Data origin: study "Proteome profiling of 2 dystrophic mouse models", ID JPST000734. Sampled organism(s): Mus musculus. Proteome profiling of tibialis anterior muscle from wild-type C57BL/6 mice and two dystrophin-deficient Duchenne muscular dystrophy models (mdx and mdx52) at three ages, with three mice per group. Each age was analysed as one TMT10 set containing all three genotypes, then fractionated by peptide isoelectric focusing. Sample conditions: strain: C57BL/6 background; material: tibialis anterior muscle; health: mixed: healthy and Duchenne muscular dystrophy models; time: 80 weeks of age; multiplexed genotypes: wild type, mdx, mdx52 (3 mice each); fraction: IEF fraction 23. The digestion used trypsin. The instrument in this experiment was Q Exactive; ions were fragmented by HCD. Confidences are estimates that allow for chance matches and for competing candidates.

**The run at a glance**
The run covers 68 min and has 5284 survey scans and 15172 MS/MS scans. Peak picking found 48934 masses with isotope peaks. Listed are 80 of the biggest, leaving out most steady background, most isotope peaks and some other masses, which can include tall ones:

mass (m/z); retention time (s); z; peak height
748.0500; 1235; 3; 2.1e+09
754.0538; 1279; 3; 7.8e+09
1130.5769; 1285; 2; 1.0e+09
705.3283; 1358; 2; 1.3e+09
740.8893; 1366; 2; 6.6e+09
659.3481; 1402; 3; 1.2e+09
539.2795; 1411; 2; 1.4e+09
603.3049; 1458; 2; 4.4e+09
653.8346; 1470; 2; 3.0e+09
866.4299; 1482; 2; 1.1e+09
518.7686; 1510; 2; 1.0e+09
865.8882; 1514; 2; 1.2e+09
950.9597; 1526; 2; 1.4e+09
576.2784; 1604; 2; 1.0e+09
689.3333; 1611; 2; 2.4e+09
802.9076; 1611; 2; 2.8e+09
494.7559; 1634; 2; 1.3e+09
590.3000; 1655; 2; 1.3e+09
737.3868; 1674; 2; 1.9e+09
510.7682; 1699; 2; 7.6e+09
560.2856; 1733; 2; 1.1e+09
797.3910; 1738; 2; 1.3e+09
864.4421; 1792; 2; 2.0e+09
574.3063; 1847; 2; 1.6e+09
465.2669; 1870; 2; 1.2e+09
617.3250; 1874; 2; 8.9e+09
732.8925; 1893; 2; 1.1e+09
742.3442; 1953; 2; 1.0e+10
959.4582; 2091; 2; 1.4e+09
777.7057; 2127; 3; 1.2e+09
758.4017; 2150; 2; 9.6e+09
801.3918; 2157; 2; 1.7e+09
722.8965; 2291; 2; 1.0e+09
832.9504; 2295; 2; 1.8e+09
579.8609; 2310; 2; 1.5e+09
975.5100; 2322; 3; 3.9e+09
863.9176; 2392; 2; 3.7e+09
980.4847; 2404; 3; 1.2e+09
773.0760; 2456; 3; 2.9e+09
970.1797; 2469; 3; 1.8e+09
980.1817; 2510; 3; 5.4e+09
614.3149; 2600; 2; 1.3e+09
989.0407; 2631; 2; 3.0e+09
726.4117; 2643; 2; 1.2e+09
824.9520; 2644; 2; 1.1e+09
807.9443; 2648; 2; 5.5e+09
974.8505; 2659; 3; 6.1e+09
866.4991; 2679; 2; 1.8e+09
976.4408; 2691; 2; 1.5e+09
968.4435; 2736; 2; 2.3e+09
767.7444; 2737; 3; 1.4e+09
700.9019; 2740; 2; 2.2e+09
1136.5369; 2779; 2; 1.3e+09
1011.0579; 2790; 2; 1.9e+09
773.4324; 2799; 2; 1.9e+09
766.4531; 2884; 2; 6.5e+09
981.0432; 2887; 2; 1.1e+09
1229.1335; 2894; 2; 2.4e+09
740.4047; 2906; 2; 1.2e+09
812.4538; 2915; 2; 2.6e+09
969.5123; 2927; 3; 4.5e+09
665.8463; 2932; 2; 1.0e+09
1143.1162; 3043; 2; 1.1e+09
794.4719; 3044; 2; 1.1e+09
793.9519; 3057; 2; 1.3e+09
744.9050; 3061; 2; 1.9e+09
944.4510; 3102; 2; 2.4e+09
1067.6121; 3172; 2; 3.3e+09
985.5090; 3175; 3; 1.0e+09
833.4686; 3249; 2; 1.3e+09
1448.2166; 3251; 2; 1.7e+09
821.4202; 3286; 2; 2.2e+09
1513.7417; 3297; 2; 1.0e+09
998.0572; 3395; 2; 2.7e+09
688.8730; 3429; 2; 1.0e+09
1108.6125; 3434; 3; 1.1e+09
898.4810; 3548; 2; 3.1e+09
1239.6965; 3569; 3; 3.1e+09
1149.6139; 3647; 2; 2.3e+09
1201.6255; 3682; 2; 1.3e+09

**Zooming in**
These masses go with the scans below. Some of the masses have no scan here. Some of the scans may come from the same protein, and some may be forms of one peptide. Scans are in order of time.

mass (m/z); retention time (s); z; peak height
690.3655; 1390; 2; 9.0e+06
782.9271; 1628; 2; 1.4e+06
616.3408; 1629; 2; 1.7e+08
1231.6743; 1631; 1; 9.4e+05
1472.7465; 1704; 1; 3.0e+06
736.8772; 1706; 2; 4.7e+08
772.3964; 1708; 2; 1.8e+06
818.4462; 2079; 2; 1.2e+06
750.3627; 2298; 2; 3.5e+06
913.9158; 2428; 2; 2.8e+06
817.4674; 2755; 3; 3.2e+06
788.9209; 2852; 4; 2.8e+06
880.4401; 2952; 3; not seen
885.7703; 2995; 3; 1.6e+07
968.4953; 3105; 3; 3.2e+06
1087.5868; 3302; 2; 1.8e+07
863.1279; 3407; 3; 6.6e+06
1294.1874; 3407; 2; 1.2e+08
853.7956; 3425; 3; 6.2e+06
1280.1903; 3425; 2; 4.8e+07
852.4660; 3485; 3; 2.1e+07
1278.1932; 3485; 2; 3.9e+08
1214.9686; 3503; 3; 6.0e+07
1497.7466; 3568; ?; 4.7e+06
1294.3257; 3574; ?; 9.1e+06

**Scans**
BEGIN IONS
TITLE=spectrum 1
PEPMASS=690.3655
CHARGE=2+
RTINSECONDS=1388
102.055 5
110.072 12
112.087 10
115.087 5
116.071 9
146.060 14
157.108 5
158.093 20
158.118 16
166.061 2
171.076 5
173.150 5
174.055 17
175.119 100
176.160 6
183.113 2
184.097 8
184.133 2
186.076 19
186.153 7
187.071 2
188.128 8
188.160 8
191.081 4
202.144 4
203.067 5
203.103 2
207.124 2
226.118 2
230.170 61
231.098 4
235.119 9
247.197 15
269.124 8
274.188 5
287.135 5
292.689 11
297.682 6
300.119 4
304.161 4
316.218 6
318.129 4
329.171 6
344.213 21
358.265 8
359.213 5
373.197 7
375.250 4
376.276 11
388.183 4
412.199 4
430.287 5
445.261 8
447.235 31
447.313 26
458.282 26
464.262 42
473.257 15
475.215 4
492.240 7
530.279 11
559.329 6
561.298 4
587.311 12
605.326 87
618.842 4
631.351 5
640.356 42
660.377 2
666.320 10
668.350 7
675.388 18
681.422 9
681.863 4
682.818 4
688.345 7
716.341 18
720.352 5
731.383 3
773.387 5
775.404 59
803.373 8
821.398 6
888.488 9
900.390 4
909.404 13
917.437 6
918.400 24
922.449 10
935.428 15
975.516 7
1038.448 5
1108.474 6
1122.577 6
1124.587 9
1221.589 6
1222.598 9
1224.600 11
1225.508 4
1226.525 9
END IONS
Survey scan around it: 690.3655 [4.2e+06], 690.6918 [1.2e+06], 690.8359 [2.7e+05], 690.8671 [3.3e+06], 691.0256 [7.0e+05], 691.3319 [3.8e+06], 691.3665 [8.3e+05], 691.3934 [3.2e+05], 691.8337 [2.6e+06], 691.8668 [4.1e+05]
Peak annotations: y1 +R at 175.119 | y2 +E at 304.161 | y4 +ST at 492.240 | y5 +I at 605.326 | y6 +D at 720.352 | y7 +T at 821.398 | y8 +T at 922.449 | b1 +(tmt)-K(succ) at 458.282 | b2 +T at 559.329 | b3 +T at 660.377 | b4 +D at 775.404 | b5 +I at 888.488 | b6 +S at 975.516 | y1-H2O at 157.108 | y1-NH3 at 158.093 | y2-NH3 at 287.135 | y3-NH3 at 388.183 | y4-NH3 at 475.215 | y5-H2O at 587.311 | b7-NH3^2 at 530.279 | a1 at 430.287 | int(TTD-H2O) at 300.119 | int(TTD) at 318.129 | Imm-E at 102.055 | Imm-R-NH3 at 112.087 | whole tag at 230.170
Proposed sequence: (tmt)-K(succ)TTDISTER
Probability correct: 90%

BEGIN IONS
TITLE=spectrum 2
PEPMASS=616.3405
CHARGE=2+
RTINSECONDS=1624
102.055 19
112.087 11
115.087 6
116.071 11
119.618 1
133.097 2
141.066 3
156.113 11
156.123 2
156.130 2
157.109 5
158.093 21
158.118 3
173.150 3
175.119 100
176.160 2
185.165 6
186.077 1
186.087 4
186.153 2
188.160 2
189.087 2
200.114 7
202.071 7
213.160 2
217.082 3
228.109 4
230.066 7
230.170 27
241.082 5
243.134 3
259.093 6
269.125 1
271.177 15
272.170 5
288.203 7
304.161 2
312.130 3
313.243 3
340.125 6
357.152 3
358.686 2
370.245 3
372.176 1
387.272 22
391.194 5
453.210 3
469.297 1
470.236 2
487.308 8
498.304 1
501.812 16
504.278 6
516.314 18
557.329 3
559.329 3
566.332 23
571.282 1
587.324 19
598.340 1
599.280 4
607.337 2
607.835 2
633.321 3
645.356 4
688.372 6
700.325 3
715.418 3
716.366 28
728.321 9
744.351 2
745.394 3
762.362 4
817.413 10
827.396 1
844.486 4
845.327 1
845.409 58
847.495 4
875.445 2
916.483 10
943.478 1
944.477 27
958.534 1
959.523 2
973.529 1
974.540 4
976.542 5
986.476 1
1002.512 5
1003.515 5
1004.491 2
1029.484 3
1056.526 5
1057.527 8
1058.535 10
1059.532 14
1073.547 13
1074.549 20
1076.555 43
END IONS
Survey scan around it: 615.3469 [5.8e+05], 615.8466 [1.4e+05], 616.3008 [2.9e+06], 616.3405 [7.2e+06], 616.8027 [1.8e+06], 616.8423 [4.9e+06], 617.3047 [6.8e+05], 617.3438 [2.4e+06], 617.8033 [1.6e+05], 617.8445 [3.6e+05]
Peak annotations: y1 +R at 175.119 | y2 +I at 288.203 | y3 +V at 387.272 | y4 +E at 516.314 | y5 +E at 645.356 | b2 +(tmt)-EK(succ) at 587.324 | b3 +E at 716.366 | b4 +E at 845.409 | b5 +V at 944.477 | y1-H2O at 157.109 | y1-NH3 at 158.093 | y2-NH3 at 271.177 | y3-NH3 at 370.245 | y4-H2O at 498.304 | b4-H2O at 827.396 | a2 at 559.329 | a3 at 688.372 | a4 at 817.413 | a5 at 916.483 | precursor-H2O^2 at 607.337 | int(VI-CO) at 185.165 | int(VI) at 213.160 | int(EE-H2O) at 241.082 | int(EE) at 259.093 | Imm-E at 102.055 | Imm-R-NH3 at 112.087 | whole tag at 230.170 | precursor-H2O^2 iso1 at 607.835
Proposed sequence: (tmt)-EK(succ)EEVIR
Probability correct: 90%

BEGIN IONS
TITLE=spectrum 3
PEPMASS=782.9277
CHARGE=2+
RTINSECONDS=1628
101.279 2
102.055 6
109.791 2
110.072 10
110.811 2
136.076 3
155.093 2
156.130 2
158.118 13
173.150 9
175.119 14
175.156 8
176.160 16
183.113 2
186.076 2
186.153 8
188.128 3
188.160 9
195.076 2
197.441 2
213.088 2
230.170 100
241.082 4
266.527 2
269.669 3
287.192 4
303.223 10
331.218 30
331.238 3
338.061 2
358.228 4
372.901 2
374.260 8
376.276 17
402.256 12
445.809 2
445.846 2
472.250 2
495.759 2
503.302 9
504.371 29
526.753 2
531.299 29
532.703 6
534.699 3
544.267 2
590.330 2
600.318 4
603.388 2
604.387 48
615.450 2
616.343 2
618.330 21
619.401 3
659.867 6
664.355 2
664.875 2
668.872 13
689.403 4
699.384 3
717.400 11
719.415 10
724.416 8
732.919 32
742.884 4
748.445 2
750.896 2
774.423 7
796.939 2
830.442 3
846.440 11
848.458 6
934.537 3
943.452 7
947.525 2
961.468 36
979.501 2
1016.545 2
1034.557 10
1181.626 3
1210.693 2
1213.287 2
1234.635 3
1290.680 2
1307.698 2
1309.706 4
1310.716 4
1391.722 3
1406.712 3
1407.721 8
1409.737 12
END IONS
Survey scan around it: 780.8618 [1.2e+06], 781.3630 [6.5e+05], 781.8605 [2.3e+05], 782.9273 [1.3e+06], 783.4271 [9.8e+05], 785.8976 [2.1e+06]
Peak annotations: y1 +K(tmt) at 376.276 | y2 +K(succ) at 604.387 | y3 +D at 719.415 | y4 +E at 848.458 | y5 +V at 947.525 | y6 +S at 1034.557 | y8 +AE at 1234.635 | b1 +(tmt)-T at 331.218 | b2 +A at 402.256 | b3 +E at 531.299 | b4 +S at 618.330 | b5 +V at 717.400 | b6 +E at 846.440 | b7 +D at 961.468 | y4-H2O at 830.442 | y6-H2O at 1016.545 | b4-H2O at 600.318 | b5-H2O at 699.384 | b7-H2O at 943.452 | a1 at 303.223 | a2 at 374.260 | a3 at 503.302 | a5 at 689.403 | Imm-E at 102.055 | whole tag at 230.170
Proposed sequence: (tmt)-TAESVEDK(succ)K(tmt)
Probability correct: 90%

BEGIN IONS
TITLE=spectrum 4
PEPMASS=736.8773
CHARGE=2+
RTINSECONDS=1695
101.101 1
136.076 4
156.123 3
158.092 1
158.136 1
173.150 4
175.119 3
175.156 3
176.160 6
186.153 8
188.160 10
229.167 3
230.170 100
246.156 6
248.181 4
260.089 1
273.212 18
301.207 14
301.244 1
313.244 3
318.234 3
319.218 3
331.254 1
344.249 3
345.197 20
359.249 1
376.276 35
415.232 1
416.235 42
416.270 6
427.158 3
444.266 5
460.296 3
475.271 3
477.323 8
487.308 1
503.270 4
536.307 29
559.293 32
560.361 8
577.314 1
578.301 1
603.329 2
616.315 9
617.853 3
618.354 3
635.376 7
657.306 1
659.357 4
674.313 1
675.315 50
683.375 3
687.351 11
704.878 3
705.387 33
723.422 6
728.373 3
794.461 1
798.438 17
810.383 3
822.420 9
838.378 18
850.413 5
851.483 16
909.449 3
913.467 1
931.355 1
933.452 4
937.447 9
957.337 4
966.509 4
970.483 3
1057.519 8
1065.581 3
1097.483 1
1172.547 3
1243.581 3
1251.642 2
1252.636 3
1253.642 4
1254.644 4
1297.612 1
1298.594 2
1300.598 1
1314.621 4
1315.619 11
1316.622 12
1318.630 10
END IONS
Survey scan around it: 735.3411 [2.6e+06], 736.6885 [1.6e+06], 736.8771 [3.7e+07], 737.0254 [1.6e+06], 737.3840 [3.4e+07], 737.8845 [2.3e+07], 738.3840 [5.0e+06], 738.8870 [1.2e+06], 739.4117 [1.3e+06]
Peak annotations: y1 +K(tmt) at 376.276 | y2 +C(cam) at 536.307 | y3 +V at 635.376 | y4 +Y at 798.438 | y5 +D at 913.467 | y6 +G at 970.483 | y7 +S at 1057.519 | y8 +D at 1172.547 | b1 +(tmt)-A at 301.207 | b2 +D at 416.235 | b3 +S at 503.270 | b5 +GD at 675.315 | b6 +Y at 838.378 | b7 +V at 937.447 | b8 +C(cam) at 1097.483 | y1-NH3 at 359.249 | y3-NH3 at 618.354 | b5-H2O at 657.306 | a1 at 273.212 | a3 at 475.271 | a6 at 810.383 | a7 at 909.449 | int(DSG) at 260.089 | Imm-Y at 136.076 | whole tag at 230.170
Proposed sequence: (tmt)-ADSGDYVC(cam)K(tmt)
Probability correct: 99%

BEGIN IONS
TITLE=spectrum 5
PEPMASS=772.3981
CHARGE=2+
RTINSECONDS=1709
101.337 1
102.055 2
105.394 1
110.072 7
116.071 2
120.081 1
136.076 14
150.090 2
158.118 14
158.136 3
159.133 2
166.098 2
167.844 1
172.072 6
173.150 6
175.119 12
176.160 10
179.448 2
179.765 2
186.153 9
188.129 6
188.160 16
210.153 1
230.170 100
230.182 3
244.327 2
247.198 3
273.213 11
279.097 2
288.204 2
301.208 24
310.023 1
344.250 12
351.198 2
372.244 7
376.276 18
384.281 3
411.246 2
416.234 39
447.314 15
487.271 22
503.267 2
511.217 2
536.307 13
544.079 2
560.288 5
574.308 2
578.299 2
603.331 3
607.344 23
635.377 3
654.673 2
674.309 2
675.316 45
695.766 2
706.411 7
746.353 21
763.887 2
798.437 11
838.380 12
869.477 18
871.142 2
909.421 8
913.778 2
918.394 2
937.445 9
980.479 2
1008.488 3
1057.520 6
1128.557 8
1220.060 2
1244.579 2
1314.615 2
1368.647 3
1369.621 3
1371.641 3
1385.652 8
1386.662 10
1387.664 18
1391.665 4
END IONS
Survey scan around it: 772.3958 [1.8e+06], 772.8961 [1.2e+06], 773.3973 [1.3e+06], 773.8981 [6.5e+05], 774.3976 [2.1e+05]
Compared with scan 4, the neutral mass is about 71.04 Da heavier. Recurring here: that scan's b1, b2, b3, b5, b6 and b7. Shifted by that mass: scan 4's y1 to 447.314 (y2 here), y2 to 607.344 (y3 here), y3 to 706.411 (y4 here), y4 to 869.477 (y5 here), y7 to 1128.557 (y8 here).
Peak annotations: y2 +K(tmt)A at 447.314 | y3 +C(cam) at 607.344 | y4 +V at 706.411 | y5 +Y at 869.477 | y8 +SGD at 1128.557 | b1 +(tmt)-A at 301.208 | b2 +D at 416.234 | b3 +S at 503.267 | b4 +G at 560.288 | b5 +D at 675.316 | b6 +Y at 838.380 | b7 +V at 937.445 | a1 at 273.213 | precursor-NH3^2 at 763.887 | Imm-Y at 136.076 | whole tag at 230.170
Proposed sequence: (tmt)-ADSGDYVC(cam)K(tmt)A
Probability correct: 99%

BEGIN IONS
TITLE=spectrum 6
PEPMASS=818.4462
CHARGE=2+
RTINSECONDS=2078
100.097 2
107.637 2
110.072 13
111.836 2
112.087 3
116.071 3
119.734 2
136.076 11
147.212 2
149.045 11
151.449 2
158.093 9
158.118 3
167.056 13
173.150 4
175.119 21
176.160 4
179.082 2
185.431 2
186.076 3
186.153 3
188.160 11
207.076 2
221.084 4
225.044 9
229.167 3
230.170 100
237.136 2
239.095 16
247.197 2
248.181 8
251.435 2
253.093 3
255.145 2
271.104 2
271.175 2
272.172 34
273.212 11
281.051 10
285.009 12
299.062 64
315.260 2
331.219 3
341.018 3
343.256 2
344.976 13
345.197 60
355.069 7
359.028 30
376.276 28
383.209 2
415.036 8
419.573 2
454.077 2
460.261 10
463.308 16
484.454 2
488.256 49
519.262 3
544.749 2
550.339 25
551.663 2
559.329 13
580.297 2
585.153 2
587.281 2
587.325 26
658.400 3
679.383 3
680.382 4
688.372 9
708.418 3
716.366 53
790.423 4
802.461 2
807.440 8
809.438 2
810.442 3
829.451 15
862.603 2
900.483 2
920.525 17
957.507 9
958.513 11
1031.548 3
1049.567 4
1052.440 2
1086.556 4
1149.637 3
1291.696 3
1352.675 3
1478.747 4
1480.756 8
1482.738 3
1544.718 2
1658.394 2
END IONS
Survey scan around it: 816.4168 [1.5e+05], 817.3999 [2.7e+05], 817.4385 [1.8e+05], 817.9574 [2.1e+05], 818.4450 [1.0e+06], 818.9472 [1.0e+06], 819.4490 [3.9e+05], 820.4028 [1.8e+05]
Peak annotations: y1 +K(tmt) at 376.276 | y2 +S at 463.308 | y3 +S at 550.339 | y4 +E at 679.383 | y5 +Q at 807.440 | y6 +I at 920.525 | y7 +E at 1049.567 | y9 +E(me)V at 1291.696 | b1 +(tmt)-D at 345.197 | b2 +E(me) at 488.256 | b3 +V at 587.325 | b4 +E at 716.366 | b5 +I at 829.451 | b6 +Q at 957.507 | b7 +E at 1086.556 | y5-NH3 at 790.423 | y7-H2O at 1031.548 | a2 at 460.261 | a3 at 559.329 | a4 at 688.372 | precursor-H2O^2 at 809.438 | whole tag at 230.170 | b6 iso1 at 958.513
Proposed sequence: (tmt)-DE(me)VEIQESSK(tmt)
Probability correct: 90%

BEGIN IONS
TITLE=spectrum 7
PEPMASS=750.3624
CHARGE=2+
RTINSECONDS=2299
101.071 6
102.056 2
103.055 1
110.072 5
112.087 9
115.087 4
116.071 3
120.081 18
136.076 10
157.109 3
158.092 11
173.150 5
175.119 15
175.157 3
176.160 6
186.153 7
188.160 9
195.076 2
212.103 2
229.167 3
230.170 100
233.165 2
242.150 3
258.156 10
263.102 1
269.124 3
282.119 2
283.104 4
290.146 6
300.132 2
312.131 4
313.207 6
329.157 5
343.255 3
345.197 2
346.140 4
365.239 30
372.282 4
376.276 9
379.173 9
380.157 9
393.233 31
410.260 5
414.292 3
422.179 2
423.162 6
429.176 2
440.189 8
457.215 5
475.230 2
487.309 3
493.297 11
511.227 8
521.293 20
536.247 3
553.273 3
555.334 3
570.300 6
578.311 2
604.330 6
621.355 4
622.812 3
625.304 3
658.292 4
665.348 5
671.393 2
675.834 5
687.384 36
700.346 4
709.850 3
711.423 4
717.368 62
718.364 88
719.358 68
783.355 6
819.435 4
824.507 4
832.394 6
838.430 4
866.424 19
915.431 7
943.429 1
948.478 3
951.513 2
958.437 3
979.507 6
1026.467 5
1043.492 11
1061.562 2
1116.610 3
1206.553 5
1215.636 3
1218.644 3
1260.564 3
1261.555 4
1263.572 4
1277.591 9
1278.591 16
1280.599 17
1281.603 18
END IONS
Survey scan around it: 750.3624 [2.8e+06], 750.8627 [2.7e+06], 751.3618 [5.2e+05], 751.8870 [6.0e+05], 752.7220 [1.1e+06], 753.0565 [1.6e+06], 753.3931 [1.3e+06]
Peak annotations: y1 +R at 175.119 | y3 +D(-h2o)G at 329.157 | y4 +Q at 457.215 | y5 +L at 570.300 | y6 +F at 717.368 | y7 +D at 832.394 | b1 +(tmt)-Y at 393.233 | b2 +Q at 521.293 | b4 +M(ox)D at 783.355 | y1-H2O at 157.109 | y1-NH3 at 158.092 | y3-NH3 at 312.131 | y4-NH3 at 440.189 | y5-NH3 at 553.273 | y6-NH3 at 700.346 | y8-CH4SO at 915.431 | y9-CH4SO at 1043.492 | b3-CH4SO at 604.330 | b4-CH4SO at 719.358 | b5-CH4SO at 866.424 | b6-CH4SO at 979.507 | a1 at 365.239 | a2 at 493.297 | precursor-CH4SO^2 at 718.364 | int(QD(-h2o)G) at 283.104 | Imm-Q at 101.071 | Imm-R-NH3 at 112.087 | Imm-F at 120.081 | Imm-Y at 136.076 | whole tag at 230.170
Proposed sequence: (tmt)-YQM(ox)DFLQD(-h2o)GR
Probability correct: 85%

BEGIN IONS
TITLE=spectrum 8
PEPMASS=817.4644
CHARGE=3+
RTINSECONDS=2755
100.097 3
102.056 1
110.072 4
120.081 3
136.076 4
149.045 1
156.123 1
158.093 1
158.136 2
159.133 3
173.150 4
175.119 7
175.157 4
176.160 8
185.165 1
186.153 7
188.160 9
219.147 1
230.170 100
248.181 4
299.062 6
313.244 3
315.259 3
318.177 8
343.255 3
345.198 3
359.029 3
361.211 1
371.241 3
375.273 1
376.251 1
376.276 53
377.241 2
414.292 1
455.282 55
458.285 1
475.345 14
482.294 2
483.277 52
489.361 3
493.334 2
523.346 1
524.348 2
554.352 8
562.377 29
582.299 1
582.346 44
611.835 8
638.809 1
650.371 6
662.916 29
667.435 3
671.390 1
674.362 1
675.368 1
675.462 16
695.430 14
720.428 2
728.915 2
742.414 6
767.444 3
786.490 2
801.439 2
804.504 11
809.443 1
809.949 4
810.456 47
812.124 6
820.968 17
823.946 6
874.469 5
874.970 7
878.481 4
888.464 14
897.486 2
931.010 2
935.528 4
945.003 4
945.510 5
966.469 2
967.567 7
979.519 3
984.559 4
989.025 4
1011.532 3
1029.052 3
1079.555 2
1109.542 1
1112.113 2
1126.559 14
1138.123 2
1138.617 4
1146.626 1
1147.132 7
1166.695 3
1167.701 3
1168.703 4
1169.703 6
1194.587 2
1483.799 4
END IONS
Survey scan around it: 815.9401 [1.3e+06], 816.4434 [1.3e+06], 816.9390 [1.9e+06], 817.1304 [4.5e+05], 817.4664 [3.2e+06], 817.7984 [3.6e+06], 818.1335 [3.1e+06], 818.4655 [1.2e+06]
Peak annotations: y1 +K(tmt) at 376.276 | y2 +V at 475.345 | y3 +S at 562.377 | y4 +I at 675.462 | y5 +E at 804.504 | y6 +Y at 967.567 | y7^2 +K(tmt) at 662.916 | y8^2 +D at 720.428 | y10^2 +SN at 820.968 | y11^2 +D at 878.481 | y13^2 +VL at 984.559 | b3 +(tmt)-N(-nh3)GV at 483.277 | b4 +V at 582.346 | b5 +L at 695.430 | b6 +D at 810.456 | b7 +S at 897.486 | b8 +N at 1011.532 | b9 +D at 1126.559 | b10^2 +K(tmt) at 742.414 | b11^2 +Y at 823.946 | b12^2 +E at 888.464 | b13^2 +I at 945.003 | y5-H2O at 786.490 | b9-NH3 at 1109.542 | b14-H2O^2 at 979.519 | b15-H2O^2 at 1029.052 | a3 at 455.282 | a4 at 554.352 | a5 at 667.435 | int(K(tmt)YE) at 650.371 | Imm-E at 102.056 | Imm-Y at 136.076 | whole tag at 230.170 | b13^2 iso1 at 945.510
Proposed sequence: (tmt)-N(-nh3)GVVLDSNDK(tmt)YEISVK(tmt)
Probability correct: 70%

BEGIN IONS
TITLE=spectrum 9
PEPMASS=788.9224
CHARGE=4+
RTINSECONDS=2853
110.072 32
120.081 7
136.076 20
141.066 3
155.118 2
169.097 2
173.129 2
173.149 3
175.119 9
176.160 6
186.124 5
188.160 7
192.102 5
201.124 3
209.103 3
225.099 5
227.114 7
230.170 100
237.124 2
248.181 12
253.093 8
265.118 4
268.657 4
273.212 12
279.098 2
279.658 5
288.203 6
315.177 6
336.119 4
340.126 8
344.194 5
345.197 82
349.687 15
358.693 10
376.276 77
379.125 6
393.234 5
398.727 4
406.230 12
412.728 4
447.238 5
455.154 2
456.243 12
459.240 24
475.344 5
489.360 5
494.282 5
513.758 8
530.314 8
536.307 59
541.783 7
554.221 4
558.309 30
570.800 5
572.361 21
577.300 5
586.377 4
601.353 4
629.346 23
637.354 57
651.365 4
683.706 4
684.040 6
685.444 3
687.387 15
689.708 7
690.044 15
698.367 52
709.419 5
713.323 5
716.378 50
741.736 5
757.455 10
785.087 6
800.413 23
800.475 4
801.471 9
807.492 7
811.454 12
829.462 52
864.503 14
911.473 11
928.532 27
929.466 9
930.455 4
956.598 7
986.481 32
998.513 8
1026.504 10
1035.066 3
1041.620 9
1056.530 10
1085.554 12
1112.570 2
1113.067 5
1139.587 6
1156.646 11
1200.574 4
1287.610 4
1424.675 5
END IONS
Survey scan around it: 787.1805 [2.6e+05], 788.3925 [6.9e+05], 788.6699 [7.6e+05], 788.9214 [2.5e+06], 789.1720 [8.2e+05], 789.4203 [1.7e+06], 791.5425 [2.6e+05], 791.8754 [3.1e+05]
Peak annotations: y1 +K(tmt) at 376.276 | y2 +C(cam) at 536.307 | y2^2 at 268.657 | y3 +T at 637.354 | y4 +Y at 800.413 | y5 +E at 929.466 | y6 +G at 986.481 | y7 +V at 1085.554 | y8 +D at 1200.574 | y9 +S at 1287.610 | y10 +H at 1424.675 | y13^2 +K(tmt)VD at 998.513 | b1 +(tmt)-N(deam) at 345.197 | b2 +N at 459.240 | b3 +V at 558.309 | b4 +A at 629.346 | b5 +S at 716.378 | b6 +L at 829.462 | b7 +V at 928.532 | b8 +I at 1041.620 | b5-H2O at 698.367 | b6-H2O at 811.454 | a3 at 530.314 | a4 at 601.353 | a6 at 801.471 | int(SL-CO) at 173.129 | int(SL) at 201.124 | int(HS) at 225.099 | int(YT-CO) at 237.124 | int(DH) at 253.093 | int(YT) at 265.118 | int(DHS) at 340.126 | int(DHSD) at 455.154 | int(K(tmt)VD) at 572.361 | int(K(tmt)VDH) at 709.419 | Imm-H at 110.072 | Imm-Y at 136.076 | whole tag at 230.170
Proposed sequence: (tmt)-N(deam)NVASLVINK(tmt)VDHSDVGEYTC(cam)K(tmt) via the M+2 peak
Probability correct: 85%

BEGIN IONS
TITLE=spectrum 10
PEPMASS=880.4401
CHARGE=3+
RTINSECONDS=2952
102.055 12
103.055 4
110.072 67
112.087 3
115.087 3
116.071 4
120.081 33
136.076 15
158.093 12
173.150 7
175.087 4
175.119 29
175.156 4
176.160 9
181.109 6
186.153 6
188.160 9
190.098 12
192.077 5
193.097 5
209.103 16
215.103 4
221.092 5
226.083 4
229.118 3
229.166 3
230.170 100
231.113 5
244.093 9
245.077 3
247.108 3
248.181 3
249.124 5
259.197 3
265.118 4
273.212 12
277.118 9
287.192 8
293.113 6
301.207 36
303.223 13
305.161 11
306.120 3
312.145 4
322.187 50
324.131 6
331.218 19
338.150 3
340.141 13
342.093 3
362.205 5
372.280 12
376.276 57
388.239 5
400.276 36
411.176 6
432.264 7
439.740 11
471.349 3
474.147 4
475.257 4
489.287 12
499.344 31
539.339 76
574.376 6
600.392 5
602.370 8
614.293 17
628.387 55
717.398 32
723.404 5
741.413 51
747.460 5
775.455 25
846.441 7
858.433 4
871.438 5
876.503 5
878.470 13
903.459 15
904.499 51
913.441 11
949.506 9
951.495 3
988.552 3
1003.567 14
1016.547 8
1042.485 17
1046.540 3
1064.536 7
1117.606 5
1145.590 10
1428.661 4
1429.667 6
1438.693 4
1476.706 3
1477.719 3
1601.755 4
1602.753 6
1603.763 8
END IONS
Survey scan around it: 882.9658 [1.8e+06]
Peak annotations: y1 +K(tmt) at 376.276 | y2 +Y at 539.339 | y3 +W(ox) at 741.413 | y4 +H at 878.470 | y4^2 at 439.740 | y5 +A at 949.506 | y5^2 at 475.257 | y6 +D at 1064.536 | b1 +(tmt)-A at 301.207 | b2 +V at 400.276 | b3 +V at 499.344 | b4 +E at 628.387 | b5 +F at 775.455 | b6 +E at 904.499 | b7 +V at 1003.567 | b8 +N at 1117.606 | b11 +EDD at 1476.706 | y3-H2O at 723.404 | y7-H2O at 1145.590 | b16-NH3^2 at 1042.485 | a1 at 273.212 | a2 at 372.280 | a3 at 471.349 | a4 at 600.392 | a5 at 747.460 | a6 at 876.503 | int(AH-CO) at 181.109 | int(AH) at 209.103 | int(DV) at 215.103 | int(NE-H2O) at 226.083 | int(VE) at 229.118 | int(NE) at 244.093 | int(ED) at 245.077 | int(EF-CO) at 249.124 | int(EF) at 277.118 | int(HW(ox)-CO) at 312.145 | int(DAH) at 324.131 | int(HW(ox)) at 340.141 | int(AHW(ox)) at 411.176 | int(NEDD) at 474.147 | Imm-E at 102.055 | Imm-H at 110.072 | Imm-F at 120.081 | Imm-Y at 136.076 | whole tag at 230.170 | b11 iso1 at 1477.719
Proposed sequence: (tmt)-AVVEFEVNEDDVDAHW(ox)YK(tmt)
Probability correct: 75%

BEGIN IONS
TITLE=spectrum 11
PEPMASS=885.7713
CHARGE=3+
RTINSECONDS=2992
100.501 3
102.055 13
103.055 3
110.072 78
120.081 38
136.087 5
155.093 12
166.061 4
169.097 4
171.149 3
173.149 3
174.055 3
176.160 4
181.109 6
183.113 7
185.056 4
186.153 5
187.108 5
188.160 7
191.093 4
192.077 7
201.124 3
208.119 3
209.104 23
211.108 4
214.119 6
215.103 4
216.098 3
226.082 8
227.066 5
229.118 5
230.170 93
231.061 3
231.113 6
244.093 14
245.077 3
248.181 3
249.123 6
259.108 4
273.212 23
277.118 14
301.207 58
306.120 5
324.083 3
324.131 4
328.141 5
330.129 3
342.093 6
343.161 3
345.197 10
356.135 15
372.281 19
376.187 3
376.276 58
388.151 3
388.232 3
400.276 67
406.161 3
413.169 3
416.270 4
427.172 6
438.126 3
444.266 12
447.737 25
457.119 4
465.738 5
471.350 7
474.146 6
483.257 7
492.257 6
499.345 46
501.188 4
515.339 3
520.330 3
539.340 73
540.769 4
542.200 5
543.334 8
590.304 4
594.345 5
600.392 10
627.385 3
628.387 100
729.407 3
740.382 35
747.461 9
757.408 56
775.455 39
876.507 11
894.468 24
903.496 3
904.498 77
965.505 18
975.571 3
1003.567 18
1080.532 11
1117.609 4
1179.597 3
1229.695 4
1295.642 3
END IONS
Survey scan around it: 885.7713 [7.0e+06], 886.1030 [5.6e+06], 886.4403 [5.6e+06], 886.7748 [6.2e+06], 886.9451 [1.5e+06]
Peak annotations: y1 +K(tmt) at 376.276 | y2 +Y at 539.340 | y3 +W(diox) at 757.408 | y4 +H at 894.468 | y4^2 at 447.737 | y5 +A at 965.505 | y5^2 at 483.257 | y6 +D at 1080.532 | y6^2 at 540.769 | y7 +V at 1179.597 | y7^2 at 590.304 | b1 +(tmt)-A at 301.207 | b2 +V at 400.276 | b3 +V at 499.345 | b4 +E at 628.387 | b5 +F at 775.455 | b6 +E at 904.498 | b7 +V at 1003.567 | b8 +N at 1117.609 | y3-NH3 at 740.382 | a1 at 273.212 | a2 at 372.281 | a3 at 471.350 | a4 at 600.392 | a5 at 747.461 | a6 at 876.507 | a7 at 975.571 | int(AH-CO) at 181.109 | int(DV-CO) at 187.108 | int(VE-CO) at 201.124 | int(AH) at 209.104 | int(VE-H2O) at 211.108 | int(VN) at 214.119 | int(DV) at 215.103 | int(NE-CO) at 216.098 | int(NE-H2O) at 226.082 | int(ED-H2O) at 227.066 | int(VE) at 229.118 | int(DD) at 231.061 | int(NE) at 244.093 | int(ED) at 245.077 | int(EF-CO) at 249.123 | int(EF-H2O) at 259.108 | int(EF) at 277.118 | int(DAH) at 324.131 | int(HW(diox)-CO) at 328.141 | int(DDV) at 330.129 | int(EVN) at 343.161 | int(HW(diox)) at 356.135 | int(VEF) at 376.187 | int(EFE-H2O) at 388.151 | int(EFE) at 406.161 | int(AHW(diox)) at 427.172 | int(NEDD) at 474.146 | int(DAHW(diox)) at 542.200 | Imm-E at 102.055 | Imm-H at 110.072 | Imm-F at 120.081 | whole tag at 230.170
Proposed sequence: (tmt)-AVVEFEVNEDDVDAHW(diox)YK(tmt)
Probability correct: 90%

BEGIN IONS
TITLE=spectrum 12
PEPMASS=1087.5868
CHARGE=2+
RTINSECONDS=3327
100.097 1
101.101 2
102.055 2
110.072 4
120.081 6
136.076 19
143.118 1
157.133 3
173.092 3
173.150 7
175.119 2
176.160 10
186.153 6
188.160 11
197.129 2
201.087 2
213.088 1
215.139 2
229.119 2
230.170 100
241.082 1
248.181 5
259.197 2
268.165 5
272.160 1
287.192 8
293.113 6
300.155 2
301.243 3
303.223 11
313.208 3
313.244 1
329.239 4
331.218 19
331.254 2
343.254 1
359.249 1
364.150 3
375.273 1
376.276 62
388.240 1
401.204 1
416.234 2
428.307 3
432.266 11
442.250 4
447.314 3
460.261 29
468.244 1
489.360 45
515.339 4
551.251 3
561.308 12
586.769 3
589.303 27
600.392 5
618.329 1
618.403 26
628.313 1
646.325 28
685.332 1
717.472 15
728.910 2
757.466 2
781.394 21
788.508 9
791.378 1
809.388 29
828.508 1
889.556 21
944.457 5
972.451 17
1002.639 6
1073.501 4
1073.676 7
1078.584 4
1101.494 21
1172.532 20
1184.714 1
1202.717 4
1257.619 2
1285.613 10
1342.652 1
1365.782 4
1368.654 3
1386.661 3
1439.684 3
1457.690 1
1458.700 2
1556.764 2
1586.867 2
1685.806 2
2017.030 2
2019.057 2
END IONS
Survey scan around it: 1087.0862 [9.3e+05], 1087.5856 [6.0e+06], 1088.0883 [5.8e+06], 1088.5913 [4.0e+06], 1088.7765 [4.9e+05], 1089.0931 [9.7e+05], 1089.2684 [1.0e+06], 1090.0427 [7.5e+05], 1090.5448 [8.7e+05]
Peak annotations: y1 +K(tmt) at 376.276 | y2 +L at 489.360 | y3 +E at 618.403 | y4 +V at 717.472 | y5 +A at 788.508 | y6 +T at 889.556 | y7 +I at 1002.639 | y8 +A at 1073.676 | y9 +E at 1202.717 | y10 +Y at 1365.782 | b1 +(tmt)-T at 331.218 | b2 +E at 460.261 | b3 +E at 589.303 | b4 +G at 646.325 | b5 +Y at 809.388 | b6 +Y at 972.451 | b7 +E at 1101.494 | b8 +A at 1172.532 | b9 +I at 1285.613 | b10 +T at 1386.661 | b11 +A at 1457.690 | b12 +V at 1556.764 | b13 +E at 1685.806 | y1-NH3 at 359.249 | y3-H2O at 600.392 | y9-H2O at 1184.714 | b2-H2O at 442.250 | b4-H2O at 628.313 | b5-H2O at 791.378 | b10-H2O at 1368.654 | b11-H2O at 1439.684 | a1 at 303.223 | a2 at 432.266 | a3 at 561.308 | a4 at 618.329 | a5 at 781.394 | a6 at 944.457 | a7 at 1073.501 | a9 at 1257.619 | precursor-H2O^2 at 1078.584 | int(TA) at 173.092 | int(IT-H2O) at 197.129 | int(EA) at 201.087 | int(IT) at 215.139 | int(VE) at 229.119 | int(TAV) at 272.160 | int(YE) at 293.113 | int(AVE) at 300.155 | int(YEA) at 364.150 | int(TAVE) at 401.204 | Imm-E at 102.055 | Imm-Y at 136.076 | whole tag at 230.170 | b11 iso1 at 1458.700
Proposed sequence: (tmt)-TEEGYYEAITAVELK(tmt)
Probability correct: 99%

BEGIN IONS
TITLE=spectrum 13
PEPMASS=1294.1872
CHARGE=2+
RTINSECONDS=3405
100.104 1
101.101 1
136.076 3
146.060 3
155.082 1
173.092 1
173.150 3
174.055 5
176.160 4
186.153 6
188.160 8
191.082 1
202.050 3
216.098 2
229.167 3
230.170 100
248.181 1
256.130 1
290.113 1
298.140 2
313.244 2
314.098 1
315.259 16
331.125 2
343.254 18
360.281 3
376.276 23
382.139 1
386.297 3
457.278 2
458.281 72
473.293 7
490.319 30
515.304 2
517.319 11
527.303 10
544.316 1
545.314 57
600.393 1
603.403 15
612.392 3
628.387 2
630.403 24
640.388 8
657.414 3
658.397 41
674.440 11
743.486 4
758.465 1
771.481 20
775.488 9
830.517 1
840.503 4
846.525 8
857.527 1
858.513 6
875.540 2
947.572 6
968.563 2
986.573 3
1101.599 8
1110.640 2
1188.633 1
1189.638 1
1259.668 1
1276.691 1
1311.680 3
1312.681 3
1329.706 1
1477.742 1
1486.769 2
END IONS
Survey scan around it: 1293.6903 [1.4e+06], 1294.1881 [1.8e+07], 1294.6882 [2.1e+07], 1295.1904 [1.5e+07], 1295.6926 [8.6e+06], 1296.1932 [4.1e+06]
Peak annotations: y1 +K(tmt) at 376.276 | y2 +N at 490.319 | y3 +I at 603.403 | y4 +A at 674.440 | y5 +T at 775.488 | y6 +A at 846.525 | y7 +T at 947.572 | y8 +Y at 1110.640 | y11 +SAW(diox) at 1486.769 | b1 +(tmt)-I at 343.254 | b2 +D at 458.281 | b3 +S at 545.314 | b4 +I at 658.397 | b5 +I at 771.481 | b6 +S at 858.513 | b7 +Q at 986.573 | b8 +D at 1101.599 | b9 +S at 1188.633 | b10 +A at 1259.668 | b11 +W(diox) at 1477.742 | y2-NH3 at 473.293 | y4-NH3 at 657.414 | y5-NH3 at 758.465 | y9-NH3 at 1311.680 | b3-H2O at 527.303 | b4-H2O at 640.388 | b6-H2O at 840.503 | b7-H2O at 968.563 | a1 at 315.259 | a3 at 517.319 | a4 at 630.403 | a5 at 743.486 | a6 at 830.517 | int(TA-H2O) at 155.082 | int(TA) at 173.092 | int(SQ) at 216.098 | int(AW(diox)) at 290.113 | int(SQD) at 331.125 | int(W(diox)Y) at 382.139 | Imm-Y at 136.076 | whole tag at 230.170 | b9 iso1 at 1189.638 | y9-NH3 iso1 at 1312.681
Proposed sequence: (tmt)-IDSIISQDSAW(diox)YTATAINK(tmt)
Probability correct: 90%

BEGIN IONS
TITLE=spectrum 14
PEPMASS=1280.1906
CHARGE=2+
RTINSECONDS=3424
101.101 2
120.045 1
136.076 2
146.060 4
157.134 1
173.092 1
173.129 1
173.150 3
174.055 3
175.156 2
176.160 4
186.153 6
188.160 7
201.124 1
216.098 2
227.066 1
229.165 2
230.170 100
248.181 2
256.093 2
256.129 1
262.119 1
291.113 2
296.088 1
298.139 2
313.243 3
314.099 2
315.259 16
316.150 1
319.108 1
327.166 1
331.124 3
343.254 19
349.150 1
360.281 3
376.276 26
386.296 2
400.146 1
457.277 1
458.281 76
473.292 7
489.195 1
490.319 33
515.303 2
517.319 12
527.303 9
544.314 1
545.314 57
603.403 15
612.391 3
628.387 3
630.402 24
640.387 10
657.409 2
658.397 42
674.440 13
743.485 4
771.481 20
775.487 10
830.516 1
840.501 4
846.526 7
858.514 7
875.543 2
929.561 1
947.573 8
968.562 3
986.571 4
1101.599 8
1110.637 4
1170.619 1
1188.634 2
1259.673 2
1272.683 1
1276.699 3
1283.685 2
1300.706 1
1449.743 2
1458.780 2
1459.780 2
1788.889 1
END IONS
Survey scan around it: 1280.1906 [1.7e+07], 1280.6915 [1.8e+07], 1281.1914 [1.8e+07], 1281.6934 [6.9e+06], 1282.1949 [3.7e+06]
Compared with scan 13, the neutral mass is about 27.99 Da lighter. The peaks in common include that scan's y1, y2, y3, y4, y5, y6, y7 and y8. Moved by the same mass: that scan's b11 to 1449.743, y11 to 1458.780.
Peak annotations: y1 +K(tmt) at 376.276 | y2 +N at 490.319 | y3 +I at 603.403 | y4 +A at 674.440 | y5 +T at 775.487 | y6 +A at 846.526 | y7 +T at 947.573 | y8 +Y at 1110.637 | y9 +W(kyn) at 1300.706 | y11 +SA at 1458.780 | y14 +SQD at 1788.889 | b1 +(tmt)-I at 343.254 | b2 +D at 458.281 | b3 +S at 545.314 | b4 +I at 658.397 | b5 +I at 771.481 | b6 +S at 858.514 | b7 +Q at 986.571 | b8 +D at 1101.599 | b9 +S at 1188.634 | b10 +A at 1259.673 | b11 +W(kyn) at 1449.743 | y2-NH3 at 473.292 | y4-NH3 at 657.409 | y7-H2O at 929.561 | y9-NH3 at 1283.685 | b3-H2O at 527.303 | b4-H2O at 640.387 | b6-H2O at 840.501 | b7-H2O at 968.562 | b9-H2O at 1170.619 | a1 at 315.259 | a3 at 517.319 | a4 at 630.402 | a5 at 743.485 | a6 at 830.516 | int(TA) at 173.092 | int(SI-CO) at 173.129 | int(SI) at 201.124 | int(SQ) at 216.098 | int(AW(kyn)) at 262.119 | int(DSI-H2O) at 298.139 | int(DSI) at 316.150 | int(SQD) at 331.124 | int(SAW(kyn)) at 349.150 | Imm-Y at 136.076 | whole tag at 230.170 | y11 iso1 at 1459.780
Proposed sequence: (tmt)-IDSIISQDSAW(kyn)YTATAINK(tmt)
Probability correct: 90%

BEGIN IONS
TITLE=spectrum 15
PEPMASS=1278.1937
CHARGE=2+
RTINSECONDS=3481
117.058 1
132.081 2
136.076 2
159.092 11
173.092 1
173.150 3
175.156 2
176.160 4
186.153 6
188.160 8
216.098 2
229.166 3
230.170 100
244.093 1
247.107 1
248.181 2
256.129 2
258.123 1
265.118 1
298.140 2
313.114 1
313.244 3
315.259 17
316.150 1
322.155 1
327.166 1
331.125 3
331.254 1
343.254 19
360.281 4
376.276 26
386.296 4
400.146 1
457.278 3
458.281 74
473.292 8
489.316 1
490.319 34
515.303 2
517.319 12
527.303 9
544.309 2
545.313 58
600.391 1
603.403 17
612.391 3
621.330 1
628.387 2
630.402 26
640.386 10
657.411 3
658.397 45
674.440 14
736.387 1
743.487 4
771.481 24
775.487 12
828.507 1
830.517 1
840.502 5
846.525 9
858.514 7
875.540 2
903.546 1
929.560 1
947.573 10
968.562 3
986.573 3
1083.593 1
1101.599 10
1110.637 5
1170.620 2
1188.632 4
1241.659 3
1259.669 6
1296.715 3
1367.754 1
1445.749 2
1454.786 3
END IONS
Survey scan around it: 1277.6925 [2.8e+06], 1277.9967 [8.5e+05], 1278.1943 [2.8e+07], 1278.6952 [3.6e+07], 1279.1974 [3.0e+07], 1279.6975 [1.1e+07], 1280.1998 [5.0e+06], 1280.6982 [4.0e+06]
Compared with scan 14, this peptide measures about 3.99 Da lighter. Shared peaks include scan 14's y1, y2, y3, y4, y5, y6, y7 and y8. Shifted by that mass: scan 14's b11 to 1445.749, y9 to 1296.715, y11 to 1454.786.
Peak annotations: y1 +K(tmt) at 376.276 | y2 +N at 490.319 | y3 +I at 603.403 | y4 +A at 674.440 | y5 +T at 775.487 | y6 +A at 846.525 | y7 +T at 947.573 | y8 +Y at 1110.637 | y9 +W at 1296.715 | y10 +A at 1367.754 | y11 +S at 1454.786 | b1 +(tmt)-I at 343.254 | b2 +D at 458.281 | b3 +S at 545.313 | b4 +I at 658.397 | b5 +I at 771.481 | b6 +S at 858.514 | b7 +Q at 986.573 | b8 +D at 1101.599 | b9 +S at 1188.632 | b10 +A at 1259.669 | b11 +W at 1445.749 | y2-NH3 at 473.292 | y4-NH3 at 657.411 | y6-H2O at 828.507 | y7-H2O at 929.560 | b3-H2O at 527.303 | b4-H2O at 640.386 | b6-H2O at 840.502 | b7-H2O at 968.562 | b8-H2O at 1083.593 | b9-H2O at 1170.620 | b10-H2O at 1241.659 | a1 at 315.259 | a3 at 517.319 | a4 at 630.402 | a5 at 743.487 | a6 at 830.517 | int(TA) at 173.092 | int(SQ) at 216.098 | int(QD) at 244.093 | int(YT-H2O) at 247.107 | int(AW) at 258.123 | int(YT) at 265.118 | int(DSI-H2O) at 298.140 | int(SQD-H2O) at 313.114 | int(DSI) at 316.150 | int(SQD) at 331.125 | Imm-Y at 136.076 | Imm-W at 159.092 | whole tag at 230.170
Proposed sequence: (tmt)-IDSIISQDSAWYTATAINK(tmt)
Probability correct: 99%

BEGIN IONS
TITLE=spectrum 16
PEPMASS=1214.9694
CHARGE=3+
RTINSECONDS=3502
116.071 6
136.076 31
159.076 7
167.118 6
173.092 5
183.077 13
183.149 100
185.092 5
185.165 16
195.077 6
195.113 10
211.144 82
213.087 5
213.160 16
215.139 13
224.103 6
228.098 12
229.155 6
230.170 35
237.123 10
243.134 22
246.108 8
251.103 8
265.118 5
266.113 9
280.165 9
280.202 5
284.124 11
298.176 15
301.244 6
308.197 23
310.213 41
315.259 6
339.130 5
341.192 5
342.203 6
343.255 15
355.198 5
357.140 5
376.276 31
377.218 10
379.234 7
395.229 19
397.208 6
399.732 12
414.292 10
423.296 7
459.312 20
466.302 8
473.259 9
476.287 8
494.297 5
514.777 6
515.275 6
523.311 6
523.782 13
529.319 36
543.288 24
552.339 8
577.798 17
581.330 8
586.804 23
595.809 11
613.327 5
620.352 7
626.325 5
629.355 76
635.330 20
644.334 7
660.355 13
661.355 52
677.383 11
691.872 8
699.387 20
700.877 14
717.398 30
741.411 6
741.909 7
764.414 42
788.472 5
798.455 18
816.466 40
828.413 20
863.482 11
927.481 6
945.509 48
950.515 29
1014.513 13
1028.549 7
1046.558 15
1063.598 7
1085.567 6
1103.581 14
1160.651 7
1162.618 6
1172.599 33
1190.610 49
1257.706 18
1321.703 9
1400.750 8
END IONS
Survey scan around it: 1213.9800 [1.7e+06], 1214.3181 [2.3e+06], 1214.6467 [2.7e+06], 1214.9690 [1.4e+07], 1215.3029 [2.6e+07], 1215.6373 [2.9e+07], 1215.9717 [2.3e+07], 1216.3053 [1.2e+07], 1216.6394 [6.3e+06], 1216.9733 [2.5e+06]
Peak annotations: y1 +K(tmt) at 376.276 | y2 +M(ox) at 523.311 | y4 +SW(diox) at 828.413 | y5 +V at 927.481 | y6 +S at 1014.513 | y9 +PPI at 1321.703 | y9^2 at 661.355 | b1 +(tmt)-L at 343.255 | b2 +A at 414.292 | b3 +D at 529.319 | b5 +TS at 717.398 | b6 +V at 816.466 | b7 +E at 945.509 | b8 +T at 1046.558 | b9 +G at 1103.581 | b10 +S at 1190.610 | b12 +PI at 1400.750 | y2-CH4SO at 459.312 | y3-CH4SO at 677.383 | y4-CH4SO at 764.414 | y5-CH4SO at 863.482 | y6-CH4SO at 950.515 | y7-CH4SO at 1063.598 | y8-CH4SO at 1160.651 | y9-CH4SO at 1257.706 | y9-CH4SO^2 at 629.355 | b5-H2O at 699.387 | b6-H2O at 798.455 | b8-H2O at 1028.549 | b9-H2O at 1085.567 | b10-H2O at 1172.599 | a1 at 315.259 | a6 at 788.472 | a10 at 1162.618 | int(TGS-H2O) at 228.098 | int(TGS) at 246.108 | int(SPI-H2O) at 280.165 | int(SPI) at 298.176 | int(PPI) at 308.197 | int(PIV) at 310.213 | int(VLE) at 342.203 | int(GSPI) at 355.198 | int(PPIS) at 395.229 | int(PIVL) at 423.296 | int(PPISV) at 494.297 | int(PIVLE) at 552.339 | int(PPISVS) at 581.330 | Imm-Y at 136.076 | whole tag at 230.170
Proposed sequence: (tmt)-LADTSVETGSPIVLEATYSGTPPISVSW(diox)M(ox)K(tmt)
Probability correct: 85%

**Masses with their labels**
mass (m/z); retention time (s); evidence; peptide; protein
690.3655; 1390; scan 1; (tmt)-K(succ)TTDISTER; Ttn
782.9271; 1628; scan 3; (tmt)-TAESVEDK(succ)K(tmt); a variant or close relative of Ttn
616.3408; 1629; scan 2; (tmt)-EK(succ)EEVIR; Ttn
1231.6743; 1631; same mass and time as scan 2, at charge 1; (tmt)-EK(succ)EEVIR; Ttn
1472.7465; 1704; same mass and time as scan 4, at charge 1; (tmt)-ADSGDYVC(cam)K(tmt); Ttn
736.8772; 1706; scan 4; (tmt)-ADSGDYVC(cam)K(tmt); Ttn
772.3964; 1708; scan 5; (tmt)-ADSGDYVC(cam)K(tmt)A; Ttn
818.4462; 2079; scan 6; (tmt)-DE(me)VEIQESSK(tmt); Ttn
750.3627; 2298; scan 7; (tmt)-YQM(ox)DFLQD(-h2o)GR; Ttn
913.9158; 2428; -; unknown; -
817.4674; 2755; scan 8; (tmt)-N(-nh3)GVVLDSNDK(tmt)YEISVK(tmt) (uncertain); Ttn, if the peptide is right
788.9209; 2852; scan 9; (tmt)-N(deam)NVASLVINK(tmt)VDHSDVGEYTC(cam)K(tmt) via the M+2 peak; Ttn
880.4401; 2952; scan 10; (tmt)-AVVEFEVNEDDVDAHW(ox)YK(tmt) (uncertain); Ttn, if the peptide is right
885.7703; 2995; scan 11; (tmt)-AVVEFEVNEDDVDAHW(diox)YK(tmt); Ttn
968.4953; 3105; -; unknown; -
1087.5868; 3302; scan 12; (tmt)-TEEGYYEAITAVELK(tmt); Ttn
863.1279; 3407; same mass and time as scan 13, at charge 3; (tmt)-IDSIISQDSAW(diox)YTATAINK(tmt); Ttn
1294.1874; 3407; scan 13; (tmt)-IDSIISQDSAW(diox)YTATAINK(tmt); Ttn
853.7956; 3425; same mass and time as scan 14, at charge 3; (tmt)-IDSIISQDSAW(kyn)YTATAINK(tmt); Ttn
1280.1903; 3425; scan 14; (tmt)-IDSIISQDSAW(kyn)YTATAINK(tmt); Ttn
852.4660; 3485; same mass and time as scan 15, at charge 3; (tmt)-IDSIISQDSAWYTATAINK(tmt); Ttn
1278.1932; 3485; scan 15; (tmt)-IDSIISQDSAWYTATAINK(tmt); Ttn
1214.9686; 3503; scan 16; (tmt)-LADTSVETGSPIVLEATYSGTPPISVSW(diox)M(ox)K(tmt); Ttn
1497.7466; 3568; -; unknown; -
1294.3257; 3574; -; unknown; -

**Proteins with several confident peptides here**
- Scans 1, 2, 3, 4, 5, 6, 7, 9, 11, 12, 13, 14, 15 and 16: 12 peptides of Titin (Ttn, A2ASS6) or of its close relatives. Scans 8 and 10 may belong here too.